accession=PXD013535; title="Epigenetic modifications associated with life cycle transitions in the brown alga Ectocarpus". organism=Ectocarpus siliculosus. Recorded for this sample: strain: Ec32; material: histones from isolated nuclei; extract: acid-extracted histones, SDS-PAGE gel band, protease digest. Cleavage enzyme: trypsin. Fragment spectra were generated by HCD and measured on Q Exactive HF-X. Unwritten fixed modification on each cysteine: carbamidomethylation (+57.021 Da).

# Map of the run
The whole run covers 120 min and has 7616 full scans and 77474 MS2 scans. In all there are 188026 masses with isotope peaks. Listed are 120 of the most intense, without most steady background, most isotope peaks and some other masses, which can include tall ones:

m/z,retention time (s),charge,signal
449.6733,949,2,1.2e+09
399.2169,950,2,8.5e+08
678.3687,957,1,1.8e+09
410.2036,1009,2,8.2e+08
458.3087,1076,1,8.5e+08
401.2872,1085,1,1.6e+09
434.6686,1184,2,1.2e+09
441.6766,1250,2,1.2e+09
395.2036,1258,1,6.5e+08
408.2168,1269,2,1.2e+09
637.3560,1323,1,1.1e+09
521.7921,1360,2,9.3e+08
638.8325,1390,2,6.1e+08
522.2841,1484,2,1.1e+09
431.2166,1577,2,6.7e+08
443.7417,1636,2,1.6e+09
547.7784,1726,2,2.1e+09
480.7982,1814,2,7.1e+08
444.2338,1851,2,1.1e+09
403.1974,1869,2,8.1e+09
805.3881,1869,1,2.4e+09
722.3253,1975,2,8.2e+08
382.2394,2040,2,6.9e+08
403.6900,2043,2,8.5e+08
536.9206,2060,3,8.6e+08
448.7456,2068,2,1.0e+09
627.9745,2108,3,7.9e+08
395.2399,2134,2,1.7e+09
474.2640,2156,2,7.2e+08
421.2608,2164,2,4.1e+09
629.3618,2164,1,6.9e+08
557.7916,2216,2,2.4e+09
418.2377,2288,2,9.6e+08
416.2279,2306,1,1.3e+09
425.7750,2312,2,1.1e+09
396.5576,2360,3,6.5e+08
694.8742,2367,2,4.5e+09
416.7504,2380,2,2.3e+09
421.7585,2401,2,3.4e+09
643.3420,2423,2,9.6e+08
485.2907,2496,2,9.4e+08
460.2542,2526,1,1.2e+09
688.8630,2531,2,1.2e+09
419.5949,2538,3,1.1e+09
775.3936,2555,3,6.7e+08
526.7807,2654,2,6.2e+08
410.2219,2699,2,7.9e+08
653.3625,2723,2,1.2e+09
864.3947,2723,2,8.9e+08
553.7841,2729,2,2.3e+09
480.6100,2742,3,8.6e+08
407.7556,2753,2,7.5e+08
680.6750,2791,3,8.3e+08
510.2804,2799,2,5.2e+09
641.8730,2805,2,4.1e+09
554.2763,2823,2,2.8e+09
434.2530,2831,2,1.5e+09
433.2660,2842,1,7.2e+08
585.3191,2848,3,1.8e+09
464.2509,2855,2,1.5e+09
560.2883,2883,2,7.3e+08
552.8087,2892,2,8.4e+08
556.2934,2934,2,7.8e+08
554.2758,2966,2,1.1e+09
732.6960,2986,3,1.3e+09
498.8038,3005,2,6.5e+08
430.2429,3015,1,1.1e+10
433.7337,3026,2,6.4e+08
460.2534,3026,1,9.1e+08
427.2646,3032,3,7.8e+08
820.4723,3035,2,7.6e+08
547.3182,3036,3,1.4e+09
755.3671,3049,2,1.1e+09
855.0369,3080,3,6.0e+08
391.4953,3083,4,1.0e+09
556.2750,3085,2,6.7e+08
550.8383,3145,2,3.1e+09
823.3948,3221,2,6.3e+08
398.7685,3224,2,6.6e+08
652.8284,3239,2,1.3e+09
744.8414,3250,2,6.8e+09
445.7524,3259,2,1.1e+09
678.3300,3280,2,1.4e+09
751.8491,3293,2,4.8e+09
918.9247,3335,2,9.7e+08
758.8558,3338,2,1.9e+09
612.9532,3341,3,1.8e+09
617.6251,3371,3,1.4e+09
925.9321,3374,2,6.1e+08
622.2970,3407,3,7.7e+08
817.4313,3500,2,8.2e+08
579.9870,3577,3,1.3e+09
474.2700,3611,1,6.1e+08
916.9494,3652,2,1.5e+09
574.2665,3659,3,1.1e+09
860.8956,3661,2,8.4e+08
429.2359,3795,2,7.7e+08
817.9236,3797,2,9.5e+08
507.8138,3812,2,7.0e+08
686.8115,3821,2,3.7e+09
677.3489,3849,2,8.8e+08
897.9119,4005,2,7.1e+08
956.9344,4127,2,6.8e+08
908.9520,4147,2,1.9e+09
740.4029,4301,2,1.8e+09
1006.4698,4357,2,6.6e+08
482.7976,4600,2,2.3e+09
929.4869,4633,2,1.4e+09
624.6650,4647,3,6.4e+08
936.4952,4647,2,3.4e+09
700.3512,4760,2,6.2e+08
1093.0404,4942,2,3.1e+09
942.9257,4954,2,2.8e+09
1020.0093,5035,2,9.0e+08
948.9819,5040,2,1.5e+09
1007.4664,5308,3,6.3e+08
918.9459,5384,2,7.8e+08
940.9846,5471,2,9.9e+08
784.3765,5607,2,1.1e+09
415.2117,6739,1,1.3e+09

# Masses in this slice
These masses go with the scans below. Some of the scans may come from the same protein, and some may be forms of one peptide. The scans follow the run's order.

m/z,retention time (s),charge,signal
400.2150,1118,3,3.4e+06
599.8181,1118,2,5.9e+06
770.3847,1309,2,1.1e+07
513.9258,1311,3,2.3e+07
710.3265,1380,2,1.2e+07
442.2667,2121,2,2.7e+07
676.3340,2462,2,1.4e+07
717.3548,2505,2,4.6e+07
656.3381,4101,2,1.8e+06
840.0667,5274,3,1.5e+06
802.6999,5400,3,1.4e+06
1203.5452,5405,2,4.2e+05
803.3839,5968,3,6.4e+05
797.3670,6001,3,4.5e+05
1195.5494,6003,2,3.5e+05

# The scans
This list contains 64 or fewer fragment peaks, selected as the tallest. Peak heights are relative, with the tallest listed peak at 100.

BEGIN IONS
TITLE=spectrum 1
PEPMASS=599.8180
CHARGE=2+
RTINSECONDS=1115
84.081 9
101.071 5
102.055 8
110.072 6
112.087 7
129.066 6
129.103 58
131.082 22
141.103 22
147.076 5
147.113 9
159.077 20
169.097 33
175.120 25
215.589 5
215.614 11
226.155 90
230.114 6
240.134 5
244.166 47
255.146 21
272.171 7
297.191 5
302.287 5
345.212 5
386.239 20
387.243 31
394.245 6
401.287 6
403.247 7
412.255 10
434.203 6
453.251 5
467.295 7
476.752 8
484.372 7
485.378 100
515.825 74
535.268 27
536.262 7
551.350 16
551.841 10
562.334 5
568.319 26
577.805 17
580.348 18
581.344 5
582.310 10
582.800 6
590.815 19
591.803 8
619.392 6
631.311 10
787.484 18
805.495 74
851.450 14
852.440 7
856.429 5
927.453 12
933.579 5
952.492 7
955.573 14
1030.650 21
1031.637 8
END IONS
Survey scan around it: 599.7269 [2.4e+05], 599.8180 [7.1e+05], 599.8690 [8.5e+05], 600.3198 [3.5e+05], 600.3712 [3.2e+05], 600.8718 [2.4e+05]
Peptide: GATTGSRPGAAPR
Conf.: 99%
Not ruled out: none
Protein: Casein kinase I (CK, D7FMN1)
Matched peaks: y1+ 175.120, y2+ 272.171, y6+ 568.319, b2+ 129.066, b3+ 230.114, b7+ 631.311, b10+ 856.429, b11+ 927.453, y2-NH3+ 255.146, y9-NH3+ 851.450, y10-NH3+ 952.492, y10-NH3++ 476.752, a2+ 101.071, p-H2O++ 590.815, imm(R-NH3) 112.087

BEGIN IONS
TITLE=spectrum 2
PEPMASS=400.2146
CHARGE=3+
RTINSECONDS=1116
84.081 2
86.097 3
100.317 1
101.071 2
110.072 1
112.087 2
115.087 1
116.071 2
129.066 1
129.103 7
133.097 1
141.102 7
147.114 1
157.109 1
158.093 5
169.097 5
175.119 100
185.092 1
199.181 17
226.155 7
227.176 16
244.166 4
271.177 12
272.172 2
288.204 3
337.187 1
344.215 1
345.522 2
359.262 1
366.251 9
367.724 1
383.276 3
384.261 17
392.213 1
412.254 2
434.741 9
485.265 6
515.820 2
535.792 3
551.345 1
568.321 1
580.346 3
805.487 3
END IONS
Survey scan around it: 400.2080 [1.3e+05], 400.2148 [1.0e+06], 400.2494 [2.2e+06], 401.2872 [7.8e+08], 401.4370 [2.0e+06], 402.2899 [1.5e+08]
The same neutral mass as scan 1, at another charge and at about the same time. Recurring here: that scan's b2+, y1+, y2+ and y6+.
Peptide: GATTGSRPGAAPR
Conf.: 99%
Not ruled out: none
Protein: Casein kinase I (CK, D7FMN1)
Matched peaks: y1+ 175.119, y2+ 272.172, y6+ 568.321, y9++ 434.741, y10++ 485.265, y11++ 535.792, b2+ 129.066, y1-H2O+ 157.109, y1-NH3+ 158.093, a2+ 101.071, internal-AP-CO 141.102, internal-AP 169.097, imm(R-NH3) 112.087

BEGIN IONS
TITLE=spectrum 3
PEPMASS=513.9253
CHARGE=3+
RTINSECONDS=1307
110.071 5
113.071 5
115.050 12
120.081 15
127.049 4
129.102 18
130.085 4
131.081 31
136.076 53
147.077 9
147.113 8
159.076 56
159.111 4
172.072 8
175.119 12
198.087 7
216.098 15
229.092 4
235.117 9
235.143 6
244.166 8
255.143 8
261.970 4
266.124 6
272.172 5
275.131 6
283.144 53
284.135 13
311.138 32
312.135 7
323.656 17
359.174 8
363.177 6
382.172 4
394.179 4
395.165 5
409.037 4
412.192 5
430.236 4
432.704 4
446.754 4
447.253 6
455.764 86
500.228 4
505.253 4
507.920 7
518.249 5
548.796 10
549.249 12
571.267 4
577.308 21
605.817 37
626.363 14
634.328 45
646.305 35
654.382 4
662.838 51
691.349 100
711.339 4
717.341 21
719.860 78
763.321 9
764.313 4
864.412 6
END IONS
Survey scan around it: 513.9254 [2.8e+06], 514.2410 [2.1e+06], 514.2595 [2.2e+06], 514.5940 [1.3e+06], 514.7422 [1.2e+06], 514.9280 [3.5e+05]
Peptide: TGGGGGGADQRPVSAPR
Conf.: 99%
Not ruled out: none
Protein: Casein kinase I (CK, D7FMN1)
Matched peaks: y1+ 175.119, y2+ 272.172, y4+ 430.236, y6+ 626.363, y8++ 455.764, y10++ 548.796, y11++ 577.308, y12++ 605.817, y13++ 634.328, y14++ 662.838, y15++ 691.349, y16++ 719.860, b2+ 159.076, b3+ 216.098, y2-NH3+ 255.143, y8-H2O++ 446.754, y8-NH3++ 447.253, b3-H2O+ 198.087, a2+ 131.081, p-H2O+++ 507.920, internal-GG 115.050, internal-GGG 172.072, internal-GGGG 229.092

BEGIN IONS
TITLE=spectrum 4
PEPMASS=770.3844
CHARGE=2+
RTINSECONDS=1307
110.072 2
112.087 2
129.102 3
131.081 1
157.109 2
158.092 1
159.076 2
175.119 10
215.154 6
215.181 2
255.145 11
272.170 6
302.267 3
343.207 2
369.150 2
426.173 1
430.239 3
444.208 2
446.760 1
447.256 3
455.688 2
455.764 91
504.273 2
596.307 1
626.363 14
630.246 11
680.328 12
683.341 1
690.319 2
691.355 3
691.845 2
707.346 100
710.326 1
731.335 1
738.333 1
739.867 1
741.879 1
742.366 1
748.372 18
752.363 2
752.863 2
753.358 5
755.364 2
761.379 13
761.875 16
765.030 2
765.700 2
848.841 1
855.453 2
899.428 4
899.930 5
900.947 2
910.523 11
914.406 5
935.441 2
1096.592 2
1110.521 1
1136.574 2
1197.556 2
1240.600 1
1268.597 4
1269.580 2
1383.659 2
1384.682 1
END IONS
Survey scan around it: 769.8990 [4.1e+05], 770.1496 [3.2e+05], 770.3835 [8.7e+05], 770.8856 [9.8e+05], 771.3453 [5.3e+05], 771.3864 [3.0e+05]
Same neutral mass as scan 3, in a different charge state and at about the same time. Recurring here: scan 3's b2+, y1+, y2+, y4+, y6+, y8++ and y15++.
Peptide: TGGGGGGADQRPVSAPR
Conf.: 99%
Not ruled out: none
Protein: Casein kinase I (CK, D7FMN1)
Matched peaks: y1+ 175.119, y2+ 272.170, y3+ 343.207, y4+ 430.239, y6+ 626.363, y8+ 910.523, y8++ 455.764, y10+ 1096.592, y15++ 691.355, b2+ 159.076, b9+ 630.246, b11+ 914.406, b13+ 1110.521, b14+ 1197.556, b15+ 1268.597, y1-H2O+ 157.109, y1-NH3+ 158.092, y2-NH3+ 255.145, y8-H2O++ 446.760, y8-NH3++ 447.256, y9-H2O++ 504.273, y11-NH3+ 1136.574, b6-H2O+ 369.150, b7-H2O+ 426.173, a2+ 131.081, a15+ 1240.600, p-H2O++ 761.379, p-NH3++ 761.875, imm(R-NH3) 112.087

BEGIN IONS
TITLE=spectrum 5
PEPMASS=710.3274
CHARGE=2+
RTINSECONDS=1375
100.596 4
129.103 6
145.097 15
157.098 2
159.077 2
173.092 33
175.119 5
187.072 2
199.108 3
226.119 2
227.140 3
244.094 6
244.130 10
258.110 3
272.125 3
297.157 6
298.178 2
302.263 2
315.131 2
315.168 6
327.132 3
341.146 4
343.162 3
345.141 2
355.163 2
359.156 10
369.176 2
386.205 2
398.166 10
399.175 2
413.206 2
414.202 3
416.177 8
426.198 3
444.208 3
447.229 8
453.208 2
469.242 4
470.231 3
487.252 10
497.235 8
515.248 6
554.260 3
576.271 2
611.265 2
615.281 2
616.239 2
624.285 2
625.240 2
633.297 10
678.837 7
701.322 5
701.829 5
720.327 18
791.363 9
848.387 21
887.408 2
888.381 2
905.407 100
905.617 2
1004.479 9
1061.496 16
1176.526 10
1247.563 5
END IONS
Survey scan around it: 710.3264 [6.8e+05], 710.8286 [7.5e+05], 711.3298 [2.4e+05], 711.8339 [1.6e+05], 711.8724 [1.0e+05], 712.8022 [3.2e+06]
Peptide: TAADGVGGASGEGGGTR
Conf.: 99%
Not ruled out: none
Protein: Casein kinase I (CK, D7FMN1)
Matched peaks: y1+ 175.119, y5+ 447.229, y6+ 576.271, y7+ 633.297, y8+ 720.327, y9+ 791.363, y10+ 848.387, y11+ 905.407, y11++ 453.208, y12+ 1004.479, y13+ 1061.496, y14+ 1176.526, y15+ 1247.563, y15++ 624.285, b2+ 173.092, b3+ 244.130, b4+ 359.156, b5+ 416.177, b6+ 515.248, y7-H2O+ 615.281, y11-H2O+ 887.408, y11-NH3+ 888.381, y11-H2O++ 444.208, b3-H2O+ 226.119, b4-H2O+ 341.146, b5-H2O+ 398.166, b6-H2O+ 497.235, b7-H2O+ 554.260, a2+ 145.097, a6+ 487.252, p-H2O++ 701.322, internal-GV-CO 129.103, internal-GV 157.098, internal-AS 159.077, internal-AD 187.072, internal-ADG 244.094, internal-AAD 258.110, internal-DGV 272.125, internal-AADG 315.131, internal-ADGV 343.162, internal-ASGE 345.141, p-H2O++ 13C 701.829

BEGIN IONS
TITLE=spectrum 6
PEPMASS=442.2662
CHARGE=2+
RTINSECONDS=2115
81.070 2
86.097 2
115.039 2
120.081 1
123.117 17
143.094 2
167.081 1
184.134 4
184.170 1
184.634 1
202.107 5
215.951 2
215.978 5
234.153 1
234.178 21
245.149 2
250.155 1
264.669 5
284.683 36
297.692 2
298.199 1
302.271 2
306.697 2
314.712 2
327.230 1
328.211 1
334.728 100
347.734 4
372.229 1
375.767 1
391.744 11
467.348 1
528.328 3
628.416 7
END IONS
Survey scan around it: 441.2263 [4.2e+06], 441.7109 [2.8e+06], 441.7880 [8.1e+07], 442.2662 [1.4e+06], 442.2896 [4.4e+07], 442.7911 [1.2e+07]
Peptide: no reliable match

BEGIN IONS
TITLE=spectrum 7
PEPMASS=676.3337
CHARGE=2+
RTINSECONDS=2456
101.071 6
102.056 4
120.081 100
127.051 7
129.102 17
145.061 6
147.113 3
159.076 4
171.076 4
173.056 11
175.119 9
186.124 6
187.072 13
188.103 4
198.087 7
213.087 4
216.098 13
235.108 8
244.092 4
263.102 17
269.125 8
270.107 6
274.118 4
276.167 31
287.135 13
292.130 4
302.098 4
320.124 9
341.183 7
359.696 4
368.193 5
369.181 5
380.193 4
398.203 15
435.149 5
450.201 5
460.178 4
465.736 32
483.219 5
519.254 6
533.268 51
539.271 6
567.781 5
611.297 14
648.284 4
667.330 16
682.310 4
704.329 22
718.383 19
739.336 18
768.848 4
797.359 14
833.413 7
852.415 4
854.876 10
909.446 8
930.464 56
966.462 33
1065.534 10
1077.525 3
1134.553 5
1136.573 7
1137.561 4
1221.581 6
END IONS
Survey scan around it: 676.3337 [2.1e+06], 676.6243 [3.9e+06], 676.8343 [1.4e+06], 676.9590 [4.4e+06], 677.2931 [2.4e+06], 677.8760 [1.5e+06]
Peptide: QSAVGGLGYGADTR
Conf.: 99%
Not ruled out: none
Protein: Casein kinase I (CK, D7FMN1)
Matched peaks: y1+ 175.119, y2+ 276.167, y5+ 519.254, y6+ 682.310, y7+ 739.336, y8+ 852.415, y9+ 909.446, y10+ 966.462, y11+ 1065.534, y11++ 533.268, y12+ 1136.573, b2+ 216.098, b3+ 287.135, b9+ 833.413, b2-H2O+ 198.087, b3-H2O+ 269.125, b3-NH3+ 270.107, b4-H2O+ 368.193, b4-NH3+ 369.181, b6-NH3+ 483.219, a1+ 101.071, a2+ 188.103, p-H2O++ 667.330, internal-GAD 244.092, internal-YGA 292.130

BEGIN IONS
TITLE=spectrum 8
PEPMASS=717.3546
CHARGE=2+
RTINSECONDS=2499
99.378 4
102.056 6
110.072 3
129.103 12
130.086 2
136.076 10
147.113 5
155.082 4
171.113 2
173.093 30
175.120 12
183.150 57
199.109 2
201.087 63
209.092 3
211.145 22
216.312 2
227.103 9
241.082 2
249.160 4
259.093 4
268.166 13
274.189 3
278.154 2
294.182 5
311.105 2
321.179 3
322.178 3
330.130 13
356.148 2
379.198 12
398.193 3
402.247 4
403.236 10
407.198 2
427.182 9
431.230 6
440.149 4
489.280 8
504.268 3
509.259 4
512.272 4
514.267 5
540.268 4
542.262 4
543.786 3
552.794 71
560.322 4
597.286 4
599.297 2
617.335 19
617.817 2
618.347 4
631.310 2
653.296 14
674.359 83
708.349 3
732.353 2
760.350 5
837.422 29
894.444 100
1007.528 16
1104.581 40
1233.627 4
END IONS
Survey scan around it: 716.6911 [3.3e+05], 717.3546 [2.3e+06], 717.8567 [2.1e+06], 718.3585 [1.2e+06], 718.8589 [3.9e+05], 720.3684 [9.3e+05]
Peptide: AEEPIGYGGASGAVR
Conf.: 99%
Not ruled out: none
Protein: Casein kinase I (CK, D7FMN1)
Matched peaks: y1+ 175.120, y2+ 274.189, y4+ 402.247, y5+ 489.280, y6+ 560.322, y7+ 617.335, y8+ 674.359, y9+ 837.422, y10+ 894.444, y11+ 1007.528, y11++ 504.268, y12+ 1104.581, y12++ 552.794, y13+ 1233.627, b2+ 201.087, b3+ 330.130, b4+ 427.182, b5+ 540.268, b6+ 597.286, b7+ 760.350, y12-H2O++ 543.786, a2+ 173.093, a5+ 512.272, a7+ 732.353, p-H2O++ 708.349, internal-IG 171.113, internal-PI-CO 183.150, internal-EP-CO 199.109, internal-EP-H2O 209.092, internal-PI 211.145, internal-EP 227.103, internal-EE-H2O 241.082, internal-EE 259.093, internal-PIG 268.166, internal-EEP 356.148, internal-PIGY 431.230, imm(E) 102.056, imm(Y) 136.076

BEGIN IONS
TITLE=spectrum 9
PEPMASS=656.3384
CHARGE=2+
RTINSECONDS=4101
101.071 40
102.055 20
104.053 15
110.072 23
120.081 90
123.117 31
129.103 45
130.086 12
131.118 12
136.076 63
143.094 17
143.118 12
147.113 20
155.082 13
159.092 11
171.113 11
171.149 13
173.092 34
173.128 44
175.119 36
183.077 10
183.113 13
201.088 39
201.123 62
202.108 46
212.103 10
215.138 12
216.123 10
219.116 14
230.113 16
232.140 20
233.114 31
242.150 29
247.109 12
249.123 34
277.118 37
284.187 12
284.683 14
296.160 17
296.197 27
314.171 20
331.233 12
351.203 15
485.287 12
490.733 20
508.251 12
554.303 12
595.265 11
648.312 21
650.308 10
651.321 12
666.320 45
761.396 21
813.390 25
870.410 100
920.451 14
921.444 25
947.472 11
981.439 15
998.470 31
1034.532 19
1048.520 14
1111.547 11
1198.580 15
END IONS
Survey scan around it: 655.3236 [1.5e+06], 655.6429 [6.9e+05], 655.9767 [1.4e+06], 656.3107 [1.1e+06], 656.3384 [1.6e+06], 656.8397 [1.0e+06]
Peptide: ISLQGFGTFEGR
Conf.: 99%
Not ruled out: none
Protein: DNA-binding protein HU (Esi_0076_0101, D8LST5)
Matched peaks: y1+ 175.119, y2+ 232.140, y4+ 508.251, y6+ 666.320, y7+ 813.390, y8+ 870.410, y9+ 998.470, y10+ 1111.547, y11+ 1198.580, b2+ 201.123, y6-H2O+ 648.312, y9-NH3+ 981.439, y9-H2O++ 490.733, b2-H2O+ 183.113, b3-H2O+ 296.197, a2+ 173.128, imm(Q) 101.071, imm(E) 102.055, imm(F) 120.081

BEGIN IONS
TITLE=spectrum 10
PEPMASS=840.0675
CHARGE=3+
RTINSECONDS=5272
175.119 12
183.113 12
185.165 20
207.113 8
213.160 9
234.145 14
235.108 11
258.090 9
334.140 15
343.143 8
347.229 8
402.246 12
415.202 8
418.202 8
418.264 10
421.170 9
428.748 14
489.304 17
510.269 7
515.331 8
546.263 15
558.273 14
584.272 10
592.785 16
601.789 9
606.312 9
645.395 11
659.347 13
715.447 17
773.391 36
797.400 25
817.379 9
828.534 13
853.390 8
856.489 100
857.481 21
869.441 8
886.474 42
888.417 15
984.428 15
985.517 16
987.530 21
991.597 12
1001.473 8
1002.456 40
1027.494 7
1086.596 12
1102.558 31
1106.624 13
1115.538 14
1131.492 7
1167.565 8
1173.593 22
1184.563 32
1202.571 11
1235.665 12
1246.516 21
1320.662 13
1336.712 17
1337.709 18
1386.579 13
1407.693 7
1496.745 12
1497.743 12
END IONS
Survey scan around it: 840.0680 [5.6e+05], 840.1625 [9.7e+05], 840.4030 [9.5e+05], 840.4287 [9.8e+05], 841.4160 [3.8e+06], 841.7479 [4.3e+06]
Peptide: KGFQYDNMFDWTVLNLQNER
Conf.: 99%
Not ruled out: none
Protein: Casein kinase I (CK, D7FMN1)
Matched peaks: y1+ 175.119, y3+ 418.202, y4+ 546.263, y5+ 659.347, y6+ 773.391, y7+ 886.474, y9+ 1086.596, b7+ 853.390, b8+ 984.428, b9+ 1131.492, b10+ 1246.516, y7-NH3+ 869.441

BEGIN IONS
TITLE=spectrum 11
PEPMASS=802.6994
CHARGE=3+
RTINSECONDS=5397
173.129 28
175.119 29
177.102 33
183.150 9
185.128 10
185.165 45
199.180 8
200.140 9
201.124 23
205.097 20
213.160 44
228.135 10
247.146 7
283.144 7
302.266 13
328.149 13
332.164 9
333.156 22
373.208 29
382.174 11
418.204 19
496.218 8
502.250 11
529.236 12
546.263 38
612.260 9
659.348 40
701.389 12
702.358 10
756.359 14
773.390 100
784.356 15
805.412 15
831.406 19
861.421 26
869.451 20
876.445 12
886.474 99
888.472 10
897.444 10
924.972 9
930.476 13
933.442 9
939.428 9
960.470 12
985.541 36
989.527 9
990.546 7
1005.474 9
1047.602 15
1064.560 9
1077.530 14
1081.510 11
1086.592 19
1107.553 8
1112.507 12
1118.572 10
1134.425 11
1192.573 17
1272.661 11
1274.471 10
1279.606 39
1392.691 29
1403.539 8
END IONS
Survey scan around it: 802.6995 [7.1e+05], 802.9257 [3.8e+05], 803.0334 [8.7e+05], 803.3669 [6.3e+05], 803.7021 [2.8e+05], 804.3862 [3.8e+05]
Against scan 10, the neutral mass is about 112.10 Da lighter. The peaks in common include scan 10's y1+, y3+, y4+, y5+, y6+, y7+ and y9+. Shifted by that mass: that scan's b10+ to 1134.425 (b9+ here).
Peptide: GFQYDNM(+15.99)FDWTVLNLQNER
Conf.: 99%
Not ruled out: none
Protein: Casein kinase I (CK, D7FMN1)
Matched peaks: y1+ 175.119, y3+ 418.204, y4+ 546.263, y5+ 659.348, y6+ 773.390, y7+ 886.474, y8+ 985.541, y9+ 1086.592, y10+ 1272.661, b2+ 205.097, b3+ 333.156, b4+ 496.218, b9+ 1134.425, y4-NH3+ 529.236, y6-NH3+ 756.359, y7-NH3+ 869.451, b11-H2O+ 1403.539, a2+ 177.102, internal-TV-CO 173.129, internal-VL-CO 185.165, internal-LN-CO 200.140, internal-TV 201.124, internal-VL 213.160, internal-LN 228.135

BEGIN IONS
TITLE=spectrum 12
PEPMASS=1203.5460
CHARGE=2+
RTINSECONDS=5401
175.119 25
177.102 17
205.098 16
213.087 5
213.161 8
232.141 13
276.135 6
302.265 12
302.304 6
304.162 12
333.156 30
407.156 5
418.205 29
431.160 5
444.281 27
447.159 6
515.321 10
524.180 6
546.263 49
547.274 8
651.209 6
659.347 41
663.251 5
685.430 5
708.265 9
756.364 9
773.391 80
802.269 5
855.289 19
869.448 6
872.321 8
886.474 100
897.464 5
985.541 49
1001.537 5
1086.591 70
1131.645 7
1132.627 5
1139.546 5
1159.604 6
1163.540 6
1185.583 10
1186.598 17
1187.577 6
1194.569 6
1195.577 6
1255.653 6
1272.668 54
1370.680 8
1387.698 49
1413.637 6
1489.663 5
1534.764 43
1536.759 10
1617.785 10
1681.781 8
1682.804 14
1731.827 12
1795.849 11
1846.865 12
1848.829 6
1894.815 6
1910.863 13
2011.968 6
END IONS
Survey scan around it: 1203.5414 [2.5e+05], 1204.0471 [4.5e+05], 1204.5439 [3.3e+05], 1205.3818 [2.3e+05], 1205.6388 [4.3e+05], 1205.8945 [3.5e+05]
The same neutral mass as scan 11, in a different charge state and at about the same time. The peaks in common include that scan's y3+, y4+, y5+, y6+, y7+, y8+, y9+ and y10+.
Peptide: GFQYDNM(+15.99)FDWTVLNLQNER
Conf.: 99%
Not ruled out: none
Protein: Casein kinase I (CK, D7FMN1)
Matched peaks: y1+ 175.119, y2+ 304.162, y3+ 418.205, y4+ 546.263, y5+ 659.347, y6+ 773.391, y7+ 886.474, y8+ 985.541, y9+ 1086.591, y10+ 1272.668, y11+ 1387.698, y12+ 1534.764, y14+ 1795.849, y15+ 1910.863, b2+ 205.098, b3+ 333.156, b7+ 872.321, y6-NH3+ 756.364, y7-NH3+ 869.448, y10-NH3+ 1255.653, y11-NH3+ 1370.680, y15-CH4SO+ 1846.865, b6-NH3+ 708.265, a2+ 177.102, internal-VL 213.161, internal-FQ 276.135, internal-QYD 407.156, internal-DNM(+15.99)F 524.180

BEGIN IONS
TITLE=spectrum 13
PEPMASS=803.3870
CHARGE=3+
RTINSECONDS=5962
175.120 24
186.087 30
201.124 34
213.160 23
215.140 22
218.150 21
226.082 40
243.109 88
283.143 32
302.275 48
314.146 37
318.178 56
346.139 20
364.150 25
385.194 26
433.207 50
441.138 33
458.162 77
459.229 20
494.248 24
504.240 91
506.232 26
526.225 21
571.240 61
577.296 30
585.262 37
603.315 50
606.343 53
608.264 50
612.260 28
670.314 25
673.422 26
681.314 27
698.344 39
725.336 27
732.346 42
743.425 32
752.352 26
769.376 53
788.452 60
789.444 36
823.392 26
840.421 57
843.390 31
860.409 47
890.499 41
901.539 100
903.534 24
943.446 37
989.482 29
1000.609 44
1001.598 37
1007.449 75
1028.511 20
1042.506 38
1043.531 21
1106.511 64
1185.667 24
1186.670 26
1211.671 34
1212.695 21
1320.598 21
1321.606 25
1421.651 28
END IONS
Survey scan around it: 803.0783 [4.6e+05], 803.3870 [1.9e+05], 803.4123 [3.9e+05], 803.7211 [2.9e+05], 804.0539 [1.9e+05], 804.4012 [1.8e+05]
Peptide: NQAEAALAAFTDVVM(+15.99)QEVADGNK
Conf.: 99%
Not ruled out: none
Protein: DNA-binding protein HU (Esi_0076_0101, D8LST5)
Matched peaks: y3+ 318.178, y4+ 433.207, y5+ 504.240, y6+ 603.315, y7+ 732.346, y8+ 860.409, y9+ 1007.449, y10+ 1106.511, y12+ 1320.598, y13+ 1421.651, b2+ 243.109, b3+ 314.146, b6+ 585.262, b7+ 698.344, b8+ 769.376, b9+ 840.421, y8-NH3+ 843.390, y9-CH4SO+ 943.446, b2-NH3+ 226.082, b7-NH3+ 681.314, b8-NH3+ 752.352, b9-NH3+ 823.392, internal-FTD-H2O 346.139, internal-FTD 364.150, y12+ 13C 1321.606

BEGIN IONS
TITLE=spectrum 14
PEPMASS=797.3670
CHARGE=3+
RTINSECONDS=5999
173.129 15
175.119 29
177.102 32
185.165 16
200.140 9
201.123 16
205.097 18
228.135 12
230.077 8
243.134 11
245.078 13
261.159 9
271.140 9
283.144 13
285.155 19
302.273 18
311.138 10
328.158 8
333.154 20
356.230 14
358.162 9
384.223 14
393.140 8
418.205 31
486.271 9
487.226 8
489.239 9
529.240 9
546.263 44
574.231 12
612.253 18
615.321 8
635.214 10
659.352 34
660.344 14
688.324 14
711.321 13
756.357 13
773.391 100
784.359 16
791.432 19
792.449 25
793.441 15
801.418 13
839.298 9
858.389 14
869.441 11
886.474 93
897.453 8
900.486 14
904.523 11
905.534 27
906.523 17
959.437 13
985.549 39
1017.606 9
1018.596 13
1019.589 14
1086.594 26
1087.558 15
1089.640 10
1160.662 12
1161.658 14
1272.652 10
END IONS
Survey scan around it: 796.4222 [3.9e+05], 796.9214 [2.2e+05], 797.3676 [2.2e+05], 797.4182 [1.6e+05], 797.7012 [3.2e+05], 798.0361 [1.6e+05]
Against scan 11, the neutral mass is about 16.00 Da lighter. The peaks in common include scan 11's y1+, y3+, y4+, y5+, y6+, y7+, y8+ and y9+.
Peptide: GFQYDNMFDWTVLNLQNER
Conf.: 99%
Not ruled out: none
Protein: Casein kinase I (CK, D7FMN1)
Matched peaks: y1+ 175.119, y3+ 418.205, y4+ 546.263, y5+ 659.352, y6+ 773.391, y7+ 886.474, y8+ 985.549, y9+ 1086.594, b2+ 205.097, b3+ 333.154, y4-NH3+ 529.240, y6-NH3+ 756.357, y7-NH3+ 869.441, b7-NH3+ 839.298, a2+ 177.102, internal-TV-CO 173.129, internal-LN-CO 200.140, internal-TV 201.123, internal-LN 228.135, internal-DN 230.077, internal-YDN 393.140

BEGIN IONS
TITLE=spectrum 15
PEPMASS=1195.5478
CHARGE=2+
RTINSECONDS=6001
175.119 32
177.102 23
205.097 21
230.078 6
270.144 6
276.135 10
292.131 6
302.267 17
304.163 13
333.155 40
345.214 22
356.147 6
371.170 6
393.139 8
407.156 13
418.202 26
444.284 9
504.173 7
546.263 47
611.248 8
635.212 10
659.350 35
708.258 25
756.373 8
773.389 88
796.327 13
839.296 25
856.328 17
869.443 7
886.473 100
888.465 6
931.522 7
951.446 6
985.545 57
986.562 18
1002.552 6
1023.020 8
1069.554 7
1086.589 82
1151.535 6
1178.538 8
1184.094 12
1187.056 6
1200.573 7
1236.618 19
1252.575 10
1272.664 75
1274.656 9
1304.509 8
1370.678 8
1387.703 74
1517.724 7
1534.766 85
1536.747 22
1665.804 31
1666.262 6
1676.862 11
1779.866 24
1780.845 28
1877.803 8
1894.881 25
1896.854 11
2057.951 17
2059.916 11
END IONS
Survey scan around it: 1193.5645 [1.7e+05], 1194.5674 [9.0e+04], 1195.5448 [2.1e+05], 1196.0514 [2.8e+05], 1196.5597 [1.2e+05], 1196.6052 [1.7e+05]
The same neutral mass as scan 14, in a different charge state and at about the same time. The peaks in common include scan 14's y1+, y3+, y4+, y5+, y6+, y7+, y8+ and y9+.
Peptide: GFQYDNMFDWTVLNLQNER
Conf.: 99%
Not ruled out: none
Protein: Casein kinase I (CK, D7FMN1)
Matched peaks: y1+ 175.119, y2+ 304.163, y3+ 418.202, y4+ 546.263, y5+ 659.350, y6+ 773.389, y7+ 886.473, y8+ 985.545, y9+ 1086.589, y10+ 1272.664, y11+ 1387.703, y12+ 1534.766, y13+ 1665.804, y14+ 1779.866, y15+ 1894.881, y16+ 2057.951, b2+ 205.097, b3+ 333.155, b5+ 611.248, b7+ 856.328, b10+ 1304.509, y6-NH3+ 756.373, y7-NH3+ 869.443, y9-NH3+ 1069.554, y11-NH3+ 1370.678, y12-NH3+ 1517.724, b6-NH3+ 708.258, b7-NH3+ 839.296, a2+ 177.102, p-NH3++ 1187.056, internal-DN 230.078, internal-FQ 276.135, internal-QY 292.131, internal-YDN 393.139, internal-QYD 407.156

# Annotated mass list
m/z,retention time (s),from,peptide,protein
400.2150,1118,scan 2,GATTGSRPGAAPR,Casein kinase I (D7FMN1)
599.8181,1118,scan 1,GATTGSRPGAAPR,Casein kinase I (D7FMN1)
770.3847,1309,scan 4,TGGGGGGADQRPVSAPR,Casein kinase I (D7FMN1)
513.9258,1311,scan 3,TGGGGGGADQRPVSAPR,Casein kinase I (D7FMN1)
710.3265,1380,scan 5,TAADGVGGASGEGGGTR,Casein kinase I (D7FMN1)
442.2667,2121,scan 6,no label,-
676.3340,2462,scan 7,QSAVGGLGYGADTR,Casein kinase I (D7FMN1)
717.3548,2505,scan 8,AEEPIGYGGASGAVR,Casein kinase I (D7FMN1)
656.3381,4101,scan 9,ISLQGFGTFEGR,DNA-binding protein HU (D8LST5)
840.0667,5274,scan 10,KGFQYDNMFDWTVLNLQNER,Casein kinase I (D7FMN1)
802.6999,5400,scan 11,GFQYDNM(+15.99)FDWTVLNLQNER,Casein kinase I (D7FMN1)
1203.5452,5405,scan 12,GFQYDNM(+15.99)FDWTVLNLQNER,Casein kinase I (D7FMN1)
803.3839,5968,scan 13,NQAEAALAAFTDVVM(+15.99)QEVADGNK,DNA-binding protein HU (D8LST5)
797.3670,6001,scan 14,GFQYDNMFDWTVLNLQNER,Casein kinase I (D7FMN1)
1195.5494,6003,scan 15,GFQYDNMFDWTVLNLQNER,Casein kinase I (D7FMN1)

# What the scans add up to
- Scans 1, 2, 3, 4, 5, 7, 8, 10, 11, 12, 14 and 15: 7 peptides of Casein kinase I (CK, D7FMN1). These scans cover residues 384-403, 406-454 and 461-487 of its 499 residues.
- Scans 9 and 13: 2 peptides of DNA-binding protein HU (Esi_0076_0101, D8LST5). These scans cover residues 85-119 of its 161 residues.